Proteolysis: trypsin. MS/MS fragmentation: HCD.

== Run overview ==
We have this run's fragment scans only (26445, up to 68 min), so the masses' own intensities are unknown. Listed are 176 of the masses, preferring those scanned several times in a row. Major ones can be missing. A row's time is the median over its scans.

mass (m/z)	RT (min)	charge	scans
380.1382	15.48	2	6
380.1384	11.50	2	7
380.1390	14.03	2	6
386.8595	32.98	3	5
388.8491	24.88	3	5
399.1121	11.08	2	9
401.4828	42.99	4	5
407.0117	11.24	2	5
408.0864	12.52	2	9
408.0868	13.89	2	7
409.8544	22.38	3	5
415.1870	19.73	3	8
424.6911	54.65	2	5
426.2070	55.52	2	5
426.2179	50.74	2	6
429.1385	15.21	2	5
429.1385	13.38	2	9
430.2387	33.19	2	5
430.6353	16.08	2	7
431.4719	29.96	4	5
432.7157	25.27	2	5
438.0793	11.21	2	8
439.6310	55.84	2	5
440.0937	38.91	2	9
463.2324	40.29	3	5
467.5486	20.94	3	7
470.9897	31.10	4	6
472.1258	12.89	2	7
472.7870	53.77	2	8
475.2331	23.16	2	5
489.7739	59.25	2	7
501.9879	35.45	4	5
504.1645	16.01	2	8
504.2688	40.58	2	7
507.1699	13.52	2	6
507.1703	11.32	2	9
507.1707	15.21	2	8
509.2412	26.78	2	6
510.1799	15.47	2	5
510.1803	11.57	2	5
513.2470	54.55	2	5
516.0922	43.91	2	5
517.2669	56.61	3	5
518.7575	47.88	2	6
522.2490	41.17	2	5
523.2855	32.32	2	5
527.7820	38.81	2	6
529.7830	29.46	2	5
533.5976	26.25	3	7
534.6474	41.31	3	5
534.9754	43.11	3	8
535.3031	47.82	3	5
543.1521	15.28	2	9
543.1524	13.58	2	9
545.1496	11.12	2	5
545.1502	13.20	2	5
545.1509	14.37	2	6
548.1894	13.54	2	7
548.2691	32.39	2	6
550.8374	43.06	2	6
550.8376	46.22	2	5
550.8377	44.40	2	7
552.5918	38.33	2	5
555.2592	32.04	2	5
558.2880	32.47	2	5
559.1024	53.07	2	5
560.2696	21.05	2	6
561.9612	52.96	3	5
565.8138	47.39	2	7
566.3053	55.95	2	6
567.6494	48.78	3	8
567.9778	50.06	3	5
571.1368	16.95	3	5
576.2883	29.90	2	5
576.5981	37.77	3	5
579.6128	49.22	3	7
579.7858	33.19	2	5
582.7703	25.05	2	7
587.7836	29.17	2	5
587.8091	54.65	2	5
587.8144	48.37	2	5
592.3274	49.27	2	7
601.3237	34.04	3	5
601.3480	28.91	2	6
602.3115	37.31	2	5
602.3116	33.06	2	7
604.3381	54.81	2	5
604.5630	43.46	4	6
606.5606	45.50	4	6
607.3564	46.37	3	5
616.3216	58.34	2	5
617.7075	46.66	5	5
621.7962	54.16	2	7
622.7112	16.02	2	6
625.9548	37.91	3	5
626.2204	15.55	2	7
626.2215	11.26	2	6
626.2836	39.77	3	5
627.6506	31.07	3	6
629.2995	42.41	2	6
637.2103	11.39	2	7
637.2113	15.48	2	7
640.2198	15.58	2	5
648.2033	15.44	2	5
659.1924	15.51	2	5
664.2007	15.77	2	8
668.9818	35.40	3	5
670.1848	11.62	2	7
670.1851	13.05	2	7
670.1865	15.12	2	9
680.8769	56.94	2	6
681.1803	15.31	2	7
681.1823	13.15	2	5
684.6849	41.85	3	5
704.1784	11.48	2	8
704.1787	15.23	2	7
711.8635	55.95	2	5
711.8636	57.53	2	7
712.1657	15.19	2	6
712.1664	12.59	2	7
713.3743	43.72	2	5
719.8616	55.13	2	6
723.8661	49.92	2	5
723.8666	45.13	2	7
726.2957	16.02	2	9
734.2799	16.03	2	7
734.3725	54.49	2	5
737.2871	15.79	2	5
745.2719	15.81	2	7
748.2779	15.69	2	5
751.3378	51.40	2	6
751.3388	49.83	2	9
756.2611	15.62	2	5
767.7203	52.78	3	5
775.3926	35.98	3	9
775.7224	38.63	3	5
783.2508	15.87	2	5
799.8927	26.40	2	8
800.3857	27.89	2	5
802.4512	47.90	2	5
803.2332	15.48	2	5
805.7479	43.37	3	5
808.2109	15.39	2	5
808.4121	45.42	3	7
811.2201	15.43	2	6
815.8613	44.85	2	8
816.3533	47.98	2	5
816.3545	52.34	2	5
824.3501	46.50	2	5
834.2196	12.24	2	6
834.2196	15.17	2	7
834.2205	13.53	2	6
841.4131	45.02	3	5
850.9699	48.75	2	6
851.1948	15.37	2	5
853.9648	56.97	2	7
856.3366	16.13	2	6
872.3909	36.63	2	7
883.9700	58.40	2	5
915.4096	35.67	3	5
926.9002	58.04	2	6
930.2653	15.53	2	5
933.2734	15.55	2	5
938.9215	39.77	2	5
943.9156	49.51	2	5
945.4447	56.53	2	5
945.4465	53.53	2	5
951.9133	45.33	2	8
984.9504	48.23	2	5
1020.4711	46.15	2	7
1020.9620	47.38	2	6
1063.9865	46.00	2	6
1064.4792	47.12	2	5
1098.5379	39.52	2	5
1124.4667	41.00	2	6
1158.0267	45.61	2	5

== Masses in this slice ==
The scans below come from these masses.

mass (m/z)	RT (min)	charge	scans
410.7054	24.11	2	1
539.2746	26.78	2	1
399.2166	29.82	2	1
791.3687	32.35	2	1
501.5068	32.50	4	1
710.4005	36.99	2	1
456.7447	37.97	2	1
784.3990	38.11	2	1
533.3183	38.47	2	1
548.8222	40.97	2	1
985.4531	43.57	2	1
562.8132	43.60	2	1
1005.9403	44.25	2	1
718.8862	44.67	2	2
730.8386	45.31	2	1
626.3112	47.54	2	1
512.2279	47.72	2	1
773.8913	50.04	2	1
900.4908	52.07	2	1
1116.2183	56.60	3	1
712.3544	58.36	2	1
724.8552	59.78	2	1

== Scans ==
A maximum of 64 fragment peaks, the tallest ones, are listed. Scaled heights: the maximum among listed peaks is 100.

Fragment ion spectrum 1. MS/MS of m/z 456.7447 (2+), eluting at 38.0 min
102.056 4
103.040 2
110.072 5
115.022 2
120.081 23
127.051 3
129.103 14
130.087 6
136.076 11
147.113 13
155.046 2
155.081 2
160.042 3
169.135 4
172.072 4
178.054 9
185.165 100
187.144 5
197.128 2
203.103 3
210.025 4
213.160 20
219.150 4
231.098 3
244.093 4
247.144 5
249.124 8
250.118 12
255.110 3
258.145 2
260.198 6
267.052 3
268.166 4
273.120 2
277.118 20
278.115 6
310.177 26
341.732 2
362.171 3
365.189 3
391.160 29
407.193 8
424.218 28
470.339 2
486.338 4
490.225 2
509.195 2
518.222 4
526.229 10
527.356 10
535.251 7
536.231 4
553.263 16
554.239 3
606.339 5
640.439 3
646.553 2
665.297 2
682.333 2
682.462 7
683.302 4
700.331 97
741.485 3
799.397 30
Sequence: IVFENYK
Confidence: firm, 99%
Ion assignments: 102.056 is imm E, 120.081 is imm F, 129.103 is y1-H2O, 130.087 is y1-NH3, 136.076 is imm Y, 147.113 is y1, 185.165 is a2, 213.160 is b2, 219.150 is internal-VF-CO, 244.093 is internal-EN, 247.144 is internal-VF, 249.124 is internal-FE-CO, 250.118 is internal-NY-CO, 277.118 is internal-FE, 278.115 is internal-NY, 310.177 is y2, 391.160 is internal-FEN, 407.193 is y3-NH3, 424.218 is y3, 535.251 is y4-H2O, 536.231 is y4-NH3, 553.263 is y4, 683.302 is y5-NH3, 700.331 is y5, 799.397 is y6

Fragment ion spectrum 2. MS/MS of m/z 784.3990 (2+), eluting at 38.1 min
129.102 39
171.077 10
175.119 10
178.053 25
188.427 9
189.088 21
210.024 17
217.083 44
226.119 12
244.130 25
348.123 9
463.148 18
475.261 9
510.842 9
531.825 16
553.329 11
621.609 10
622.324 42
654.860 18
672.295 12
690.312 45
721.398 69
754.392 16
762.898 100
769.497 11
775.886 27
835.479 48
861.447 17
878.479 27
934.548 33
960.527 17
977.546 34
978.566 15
Sequence: SEMDKVR[+0.9840]VFQATR
Confidence: good, 90%
Ion assignments: 175.119 is y1, 189.088 is a2, 217.083 is b2, 244.130 is internal-DK, 348.123 is b3, 463.148 is b4, 475.261 is y4, 553.329 is y9++, 622.324 is y5, 672.295 is b6-H2O, 690.312 is b6, 721.398 is y6, 775.886 is p-NH3++, 861.447 is y7-NH3, 878.479 is y7, 960.527 is y8-NH3, 977.546 is y8

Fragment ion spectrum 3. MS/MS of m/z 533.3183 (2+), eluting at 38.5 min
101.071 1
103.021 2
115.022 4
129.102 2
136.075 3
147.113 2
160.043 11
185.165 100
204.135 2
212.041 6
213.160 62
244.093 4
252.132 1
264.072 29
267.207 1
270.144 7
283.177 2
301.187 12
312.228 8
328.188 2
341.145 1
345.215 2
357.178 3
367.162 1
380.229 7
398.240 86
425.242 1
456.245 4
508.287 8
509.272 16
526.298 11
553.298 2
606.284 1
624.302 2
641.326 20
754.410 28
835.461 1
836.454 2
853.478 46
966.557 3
Sequence: VIVLDQPPGK
Confidence: firm, 99%
Ion assignments: 101.071 is imm Q, 129.102 is y1-H2O, 147.113 is y1, 185.165 is a2, 204.135 is y2, 213.160 is b2, 244.093 is internal-DQ, 252.132 is internal-PPG, 283.177 is y3-H2O, 301.187 is y3, 312.228 is b3, 328.188 is internal-VLD, 341.145 is internal-DQP, 357.178 is internal-LDQ, 380.229 is y4-H2O, 398.240 is y4, 456.245 is internal-VLDQ, 509.272 is y5-NH3, 526.298 is y5, 624.302 is y6-NH3, 641.326 is y6, 754.410 is y7, 835.461 is y8-H2O, 836.454 is y8-NH3, 853.478 is y8, 966.557 is y9

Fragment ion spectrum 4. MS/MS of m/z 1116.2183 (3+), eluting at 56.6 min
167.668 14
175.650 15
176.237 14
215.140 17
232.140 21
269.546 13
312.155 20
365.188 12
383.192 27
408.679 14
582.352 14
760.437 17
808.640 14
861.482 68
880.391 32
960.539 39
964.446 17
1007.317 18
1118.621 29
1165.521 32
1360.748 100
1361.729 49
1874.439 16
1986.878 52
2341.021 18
Sequence: SQN[+0.9840]GGEPDFHAVEPYTKKELSAVTFPDIIR
Confidence: tentative, 55%
Other candidates: another sequence or form [tentative, 45%]
Ion assignments: 760.437 is y6, 861.482 is y7, 1118.621 is y10, 1360.748 is y12

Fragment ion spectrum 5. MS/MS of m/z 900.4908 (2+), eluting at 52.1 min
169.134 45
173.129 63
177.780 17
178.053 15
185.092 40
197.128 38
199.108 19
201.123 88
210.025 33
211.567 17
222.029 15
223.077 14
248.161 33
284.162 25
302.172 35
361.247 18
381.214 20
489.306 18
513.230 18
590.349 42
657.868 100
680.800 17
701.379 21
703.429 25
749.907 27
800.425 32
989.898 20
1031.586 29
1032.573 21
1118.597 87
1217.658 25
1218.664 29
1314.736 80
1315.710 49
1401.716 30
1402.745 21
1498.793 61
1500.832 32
Sequence: SLTPSPVSNDVITQLTK
Confidence: firm, 99%
Ion assignments: 169.134 is internal-PV-CO, 173.129 is a2, 185.092 is internal-PS, 197.128 is internal-PV, 199.108 is internal-TP, 201.123 is b2, 248.161 is y2, 284.162 is b3-H2O, 302.172 is b3, 361.247 is y3, 381.214 is b4-H2O, 489.306 is y4, 513.230 is internal-PVSND, 590.349 is y5, 657.868 is y12++, 701.379 is y13++, 703.429 is y6, 749.907 is y14++, 800.425 is y15++, 1031.586 is y9, 1118.597 is y10, 1217.658 is y11, 1218.664 is y11 M+1, 1314.736 is y12, 1498.793 is y14

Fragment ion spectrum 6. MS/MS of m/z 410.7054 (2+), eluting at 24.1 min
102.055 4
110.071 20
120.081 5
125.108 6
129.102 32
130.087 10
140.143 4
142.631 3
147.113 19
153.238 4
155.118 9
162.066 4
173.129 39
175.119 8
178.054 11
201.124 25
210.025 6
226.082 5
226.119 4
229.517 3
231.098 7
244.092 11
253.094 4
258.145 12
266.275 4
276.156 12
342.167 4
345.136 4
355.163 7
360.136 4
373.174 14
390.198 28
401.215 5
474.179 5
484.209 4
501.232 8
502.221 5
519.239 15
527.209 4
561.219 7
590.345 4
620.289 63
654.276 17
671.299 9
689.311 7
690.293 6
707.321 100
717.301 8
Sequence: LSTENEK
Confidence: firm, 98%
Ion assignments: 102.055 is imm E, 129.102 is y1-H2O, 130.087 is y1-NH3, 147.113 is y1, 173.129 is a2, 201.124 is b2, 226.082 is internal-EN-H2O, 231.098 is internal-TE, 244.092 is internal-EN, 258.145 is y2-H2O, 276.156 is y2, 373.174 is y3-NH3, 390.198 is y3, 501.232 is y4-H2O, 519.239 is y4, 620.289 is y5, 689.311 is y6-H2O, 690.293 is y6-NH3, 707.321 is y6

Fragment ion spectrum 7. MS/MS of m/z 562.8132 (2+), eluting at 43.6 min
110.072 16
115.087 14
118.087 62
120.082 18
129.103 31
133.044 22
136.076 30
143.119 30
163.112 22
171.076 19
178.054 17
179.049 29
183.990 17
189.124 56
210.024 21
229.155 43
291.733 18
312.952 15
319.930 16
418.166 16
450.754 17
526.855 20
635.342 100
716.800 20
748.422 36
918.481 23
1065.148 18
Sequence: KYTELISTAV
Confidence: good, 90%
Ion assignments: 118.087 is y1, 136.076 is imm Y, 189.124 is y2, 635.342 is b5, 748.422 is b6, 918.481 is b8-H2O

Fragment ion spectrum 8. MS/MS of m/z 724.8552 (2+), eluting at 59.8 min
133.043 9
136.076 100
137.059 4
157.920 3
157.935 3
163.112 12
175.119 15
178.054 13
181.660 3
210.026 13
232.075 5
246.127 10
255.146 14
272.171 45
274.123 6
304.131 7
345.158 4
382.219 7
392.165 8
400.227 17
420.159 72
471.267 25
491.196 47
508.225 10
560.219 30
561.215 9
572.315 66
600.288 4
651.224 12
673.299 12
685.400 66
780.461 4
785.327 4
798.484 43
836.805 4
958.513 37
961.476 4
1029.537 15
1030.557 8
Sequence: C[+39.9949]LYAC[+57.0215]LLTAQPR
Confidence: fair, 70%
Other candidates: another sequence or form [speculative, 30%]
Ion assignments: 133.043 is imm C(cam), 136.076 is imm Y, 175.119 is y1, 232.075 is internal-AC[+57.0215], 246.127 is internal-C[+57.0215]L-CO, 255.146 is y2-NH3, 272.171 is y2, 274.123 is internal-C[+57.0215]L, 345.158 is internal-AC[+57.0215]L, 382.219 is y3-H2O, 392.165 is a3, 400.227 is y3, 420.159 is b3, 471.267 is y4, 491.196 is b4, 508.225 is internal-LYAC[+57.0215], 572.315 is y5, 651.224 is b5, 685.400 is y6, 798.484 is y7, 958.513 is y8

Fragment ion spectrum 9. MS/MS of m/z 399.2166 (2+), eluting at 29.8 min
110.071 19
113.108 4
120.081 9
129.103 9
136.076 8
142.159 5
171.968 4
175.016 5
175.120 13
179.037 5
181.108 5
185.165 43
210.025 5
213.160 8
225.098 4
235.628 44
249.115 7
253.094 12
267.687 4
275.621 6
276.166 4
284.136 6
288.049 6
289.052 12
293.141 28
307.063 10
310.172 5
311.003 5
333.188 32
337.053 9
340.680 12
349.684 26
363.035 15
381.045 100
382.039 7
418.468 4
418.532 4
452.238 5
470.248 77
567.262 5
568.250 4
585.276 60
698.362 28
Sequence: VLDHGTR
Confidence: firm, 99%
Ion assignments: 110.071 is imm H, 175.120 is y1, 185.165 is a2, 213.160 is b2, 225.098 is internal-DH-CO, 235.628 is y4++, 253.094 is internal-DH, 276.166 is y2, 284.136 is y5-H2O++, 293.141 is y5++, 333.188 is y3, 340.680 is y6-H2O++, 349.684 is y6++, 452.238 is y4-H2O, 470.248 is y4, 567.262 is y5-H2O, 568.250 is y5-NH3, 585.276 is y5, 698.362 is y6

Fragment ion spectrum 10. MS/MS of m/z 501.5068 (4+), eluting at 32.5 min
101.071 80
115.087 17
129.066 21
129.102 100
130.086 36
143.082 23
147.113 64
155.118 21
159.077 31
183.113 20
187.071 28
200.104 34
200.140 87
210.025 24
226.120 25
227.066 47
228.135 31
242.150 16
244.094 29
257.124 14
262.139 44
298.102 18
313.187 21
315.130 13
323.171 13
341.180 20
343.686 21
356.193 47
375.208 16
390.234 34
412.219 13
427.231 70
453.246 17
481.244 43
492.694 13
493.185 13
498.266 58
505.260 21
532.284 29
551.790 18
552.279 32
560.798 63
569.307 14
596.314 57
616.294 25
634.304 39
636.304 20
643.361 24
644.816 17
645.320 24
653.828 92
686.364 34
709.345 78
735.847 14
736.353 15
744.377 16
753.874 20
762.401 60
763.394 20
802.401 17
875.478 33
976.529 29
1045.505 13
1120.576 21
Sequence: NLQAAAQDAGSTIKEDKDK
Confidence: firm, 99%
Ion assignments: 101.071 is imm Q, 115.087 is internal-AA-CO, 129.066 is internal-AG, 129.102 is y1-H2O, 130.086 is y1-NH3, 143.082 is internal-AA, 147.113 is y1, 159.077 is internal-DA-CO, 187.071 is internal-DA, 200.104 is internal-QA, 200.140 is a2, 228.135 is b2, 242.150 is internal-LQ, 244.094 is internal-QD, 262.139 is y2, 313.187 is internal-LQA, 315.130 is internal-AQD, 356.193 is b3, 390.234 is y3, 427.231 is b4, 481.244 is b5-NH3, 498.266 is b5, 505.260 is y4, 532.284 is y9++, 551.790 is y10-H2O++, 552.279 is b6-NH3, 560.798 is y10++, 569.307 is b6, 596.314 is y11++, 616.294 is y5-H2O, 634.304 is y5, 644.816 is y12-H2O++, 645.320 is y12-NH3++, 653.828 is y12++, 709.345 is y13-NH3++, 744.377 is y6-H2O, 762.401 is y6, 875.478 is y7, 976.529 is y8, 1120.576 is y10

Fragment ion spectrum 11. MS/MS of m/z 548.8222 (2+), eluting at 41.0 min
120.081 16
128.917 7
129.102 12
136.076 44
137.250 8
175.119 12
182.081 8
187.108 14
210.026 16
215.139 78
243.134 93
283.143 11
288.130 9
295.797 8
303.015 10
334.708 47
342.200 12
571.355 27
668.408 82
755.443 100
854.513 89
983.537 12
Sequence: LEVSPPVTVR
Confidence: firm, 99%
Ion assignments: 175.119 is y1, 187.108 is internal-VS, 215.139 is a2, 243.134 is b2, 334.708 is y6++, 342.200 is b3, 571.355 is y5, 668.408 is y6, 755.443 is y7, 854.513 is y8, 983.537 is y9

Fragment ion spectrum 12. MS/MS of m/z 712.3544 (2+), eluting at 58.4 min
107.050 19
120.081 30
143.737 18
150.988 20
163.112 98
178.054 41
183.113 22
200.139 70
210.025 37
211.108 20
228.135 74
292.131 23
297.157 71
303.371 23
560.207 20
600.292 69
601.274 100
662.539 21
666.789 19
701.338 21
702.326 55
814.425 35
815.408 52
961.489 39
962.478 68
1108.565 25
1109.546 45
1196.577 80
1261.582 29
Sequence: none found

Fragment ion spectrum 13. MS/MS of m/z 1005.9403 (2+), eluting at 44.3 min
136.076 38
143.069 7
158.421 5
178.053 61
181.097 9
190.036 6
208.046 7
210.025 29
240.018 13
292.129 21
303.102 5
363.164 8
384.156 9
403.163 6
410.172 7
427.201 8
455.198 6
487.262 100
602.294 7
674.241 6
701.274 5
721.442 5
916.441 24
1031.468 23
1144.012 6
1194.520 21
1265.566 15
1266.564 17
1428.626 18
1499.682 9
Sequence: GYYQAYAYN[+0.9840]GGSLDPNTR
Confidence: firm, 99%
Ion assignments: 136.076 is imm Y, 292.129 is internal-YQ, 363.164 is internal-YQA, 384.156 is b3, 487.262 is y4, 602.294 is y5, 916.441 is y9, 1031.468 is y10, 1194.520 is y11, 1265.566 is y12, 1266.564 is y12 M+1, 1428.626 is y13, 1499.682 is y14

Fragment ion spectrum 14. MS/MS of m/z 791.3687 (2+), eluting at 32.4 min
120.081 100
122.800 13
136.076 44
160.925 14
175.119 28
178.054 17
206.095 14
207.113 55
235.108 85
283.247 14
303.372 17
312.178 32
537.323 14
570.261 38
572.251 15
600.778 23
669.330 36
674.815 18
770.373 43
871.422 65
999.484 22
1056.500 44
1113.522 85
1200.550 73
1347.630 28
Sequence: YAFSGGQTTVEEHR
Confidence: firm, 99%
Ion assignments: 120.081 is imm F, 136.076 is imm Y, 175.119 is y1, 207.113 is a2, 235.108 is b2, 312.178 is y2, 570.261 is y4, 600.778 is y11++, 669.330 is y5, 770.373 is y6, 871.422 is y7, 999.484 is y8, 1056.500 is y9, 1113.522 is y10, 1200.550 is y11, 1347.630 is y12

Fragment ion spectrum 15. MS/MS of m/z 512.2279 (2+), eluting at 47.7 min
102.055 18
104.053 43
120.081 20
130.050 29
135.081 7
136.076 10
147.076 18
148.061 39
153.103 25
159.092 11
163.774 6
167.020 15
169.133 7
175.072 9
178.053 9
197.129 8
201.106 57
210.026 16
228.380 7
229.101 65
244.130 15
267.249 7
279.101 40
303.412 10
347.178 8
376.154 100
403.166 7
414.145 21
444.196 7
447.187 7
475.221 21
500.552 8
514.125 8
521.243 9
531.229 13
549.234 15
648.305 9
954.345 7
Sequence: SSMSGVVPME
Confidence: firm, 99%
Ion assignments: 102.055 is imm E, 104.053 is imm M, 130.050 is y1-H2O, 147.076 is a2, 148.061 is y1, 169.133 is internal-VP-CO, 175.072 is b2, 197.129 is internal-VP, 201.106 is internal-PM-CO, 229.101 is internal-PM, 244.130 is internal-SGV, 279.101 is y2, 376.154 is y3, 475.221 is y4, 521.243 is a6, 531.229 is b6-H2O, 549.234 is b6, 648.305 is b7

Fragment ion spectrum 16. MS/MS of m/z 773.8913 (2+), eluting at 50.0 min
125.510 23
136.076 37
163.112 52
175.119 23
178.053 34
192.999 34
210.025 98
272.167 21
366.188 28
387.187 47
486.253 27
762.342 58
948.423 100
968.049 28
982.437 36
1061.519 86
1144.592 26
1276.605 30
Sequence: SALDVISVC[+57.0215]C[+57.0215]VAPR
Confidence: good, 90%
Ion assignments: 175.119 is y1, 272.167 is y2, 387.187 is b4, 486.253 is b5, 762.342 is y6, 948.423 is y8, 1061.519 is y9

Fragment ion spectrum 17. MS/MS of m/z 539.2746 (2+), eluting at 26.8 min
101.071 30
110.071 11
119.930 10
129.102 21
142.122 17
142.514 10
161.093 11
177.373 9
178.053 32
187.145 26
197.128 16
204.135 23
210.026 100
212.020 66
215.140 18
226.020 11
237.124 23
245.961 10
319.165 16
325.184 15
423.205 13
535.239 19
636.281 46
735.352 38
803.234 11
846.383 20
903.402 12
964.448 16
Sequence: LTQVTSEDGK
Confidence: firm, 99%
Ion assignments: 101.071 is imm Q, 129.102 is y1-H2O, 187.145 is a2, 197.128 is b2-H2O, 204.135 is y2, 215.140 is b2, 319.165 is y3, 325.184 is b3-H2O, 423.205 is y8-H2O++, 535.239 is y5, 636.281 is y6, 735.352 is y7, 846.383 is y8-NH3, 964.448 is y9

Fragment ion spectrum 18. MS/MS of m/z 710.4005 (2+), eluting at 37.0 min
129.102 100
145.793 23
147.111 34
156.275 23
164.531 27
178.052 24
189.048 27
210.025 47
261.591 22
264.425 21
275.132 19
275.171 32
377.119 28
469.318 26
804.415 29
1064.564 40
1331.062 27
Sequence: KNILFSGTNVAAGK
Confidence: good, 90%
Ion assignments: 129.102 is y1-H2O, 147.111 is y1, 275.171 is y3, 804.415 is y9, 1064.564 is y11

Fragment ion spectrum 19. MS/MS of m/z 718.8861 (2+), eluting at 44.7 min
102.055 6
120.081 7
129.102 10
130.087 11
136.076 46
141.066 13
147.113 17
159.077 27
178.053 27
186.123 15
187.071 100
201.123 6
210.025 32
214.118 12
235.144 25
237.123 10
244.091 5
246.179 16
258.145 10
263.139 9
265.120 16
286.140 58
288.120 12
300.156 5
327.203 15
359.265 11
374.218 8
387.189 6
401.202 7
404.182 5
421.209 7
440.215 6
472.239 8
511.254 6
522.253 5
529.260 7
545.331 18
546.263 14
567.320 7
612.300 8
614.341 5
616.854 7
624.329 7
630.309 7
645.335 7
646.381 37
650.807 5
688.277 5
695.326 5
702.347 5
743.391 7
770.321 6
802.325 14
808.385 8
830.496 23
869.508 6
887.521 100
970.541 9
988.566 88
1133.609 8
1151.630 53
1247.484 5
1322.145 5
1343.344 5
Sequence: GEVYTGLATGEIVK
Confidence: firm, 99%
Ion assignments: 102.055 is imm E, 129.102 is y1-H2O, 130.087 is y1-NH3, 136.076 is imm Y, 147.113 is y1, 159.077 is a2, 187.071 is b2, 235.144 is internal-VY-CO, 237.123 is internal-YT-CO, 246.179 is y2, 258.145 is a3, 263.139 is internal-VY, 265.120 is internal-YT, 286.140 is b3, 288.120 is internal-TGE, 300.156 is internal-GEI, 359.265 is y3, 401.202 is internal-TGEI, 421.209 is internal-VYTG, 545.331 is y5, 616.854 is y12-H2O++, 646.381 is y6, 702.347 is b7-H2O, 830.496 is y8, 869.508 is y9-H2O, 887.521 is y9, 988.566 is y10, 1151.630 is y11

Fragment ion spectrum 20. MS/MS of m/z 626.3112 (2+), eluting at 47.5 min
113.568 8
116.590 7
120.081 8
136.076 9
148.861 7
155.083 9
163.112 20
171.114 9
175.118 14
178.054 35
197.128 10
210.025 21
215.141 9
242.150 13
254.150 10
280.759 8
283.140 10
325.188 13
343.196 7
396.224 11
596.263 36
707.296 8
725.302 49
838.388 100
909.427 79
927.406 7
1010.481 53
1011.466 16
Sequence: AGLTALENFC[+57.0215]R
Confidence: firm, 99%
Ion assignments: 120.081 is imm F, 171.114 is internal-GL, 175.118 is y1, 197.128 is internal-LT-H2O, 215.141 is internal-LT, 242.150 is b3, 325.188 is b4-H2O, 343.196 is b4, 396.224 is b5-H2O, 596.263 is y4, 707.296 is y5-H2O, 725.302 is y5, 838.388 is y6, 909.427 is y7, 1010.481 is y8

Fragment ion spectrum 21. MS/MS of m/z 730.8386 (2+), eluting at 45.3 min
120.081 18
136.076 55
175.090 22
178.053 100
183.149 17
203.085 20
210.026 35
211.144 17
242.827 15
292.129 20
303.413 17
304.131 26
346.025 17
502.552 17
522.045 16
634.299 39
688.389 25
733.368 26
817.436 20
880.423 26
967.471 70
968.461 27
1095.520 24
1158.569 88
Sequence: AMYQSFVVEAC[+57.0215]R
Confidence: firm, 99%
Ion assignments: 120.081 is imm F, 136.076 is imm Y, 175.090 is a2, 203.085 is b2, 634.299 is y5, 733.368 is y6, 967.471 is y8, 1095.520 is y9

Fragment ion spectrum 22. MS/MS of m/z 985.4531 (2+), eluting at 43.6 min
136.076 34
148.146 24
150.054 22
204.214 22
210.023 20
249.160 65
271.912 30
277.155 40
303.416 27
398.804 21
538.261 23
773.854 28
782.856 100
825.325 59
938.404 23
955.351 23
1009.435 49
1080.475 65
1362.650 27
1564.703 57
Sequence: YLEPGSGSVAALTQC[+57.0215]C[+57.0215]EK
Confidence: good, 90%
Ion assignments: 136.076 is imm Y, 249.160 is a2, 277.155 is b2, 773.854 is y15-H2O++, 782.856 is y15++, 825.325 is y6, 938.404 is y7, 1009.435 is y8, 1080.475 is y9, 1564.703 is y15

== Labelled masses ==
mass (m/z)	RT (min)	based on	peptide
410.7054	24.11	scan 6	LSTENEK
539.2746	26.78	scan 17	LTQVTSEDGK
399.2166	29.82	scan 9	VLDHGTR
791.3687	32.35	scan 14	YAFSGGQTTVEEHR
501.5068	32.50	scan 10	NLQAAAQDAGSTIKEDKDK
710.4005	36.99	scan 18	KNILFSGTNVAAGK
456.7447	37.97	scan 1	IVFENYK
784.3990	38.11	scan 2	SEMDKVR[+0.9840]VFQATR
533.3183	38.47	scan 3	VIVLDQPPGK
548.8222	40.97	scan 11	LEVSPPVTVR
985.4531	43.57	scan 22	YLEPGSGSVAALTQC[+57.0215]C[+57.0215]EK
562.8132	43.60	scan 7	KYTELISTAV
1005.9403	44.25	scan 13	GYYQAYAYN[+0.9840]GGSLDPNTR
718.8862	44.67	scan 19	GEVYTGLATGEIVK
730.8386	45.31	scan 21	AMYQSFVVEAC[+57.0215]R
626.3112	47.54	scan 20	AGLTALENFC[+57.0215]R
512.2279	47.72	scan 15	SSMSGVVPME
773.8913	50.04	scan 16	SALDVISVC[+57.0215]C[+57.0215]VAPR
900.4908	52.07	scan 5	SLTPSPVSNDVITQLTK
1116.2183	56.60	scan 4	SQN[+0.9840]GGEPDFHAVEPYTKKELSAVTFPDIIR (uncertain)
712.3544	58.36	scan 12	unassigned
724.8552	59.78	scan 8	C[+39.9949]LYAC[+57.0215]LLTAQPR (uncertain)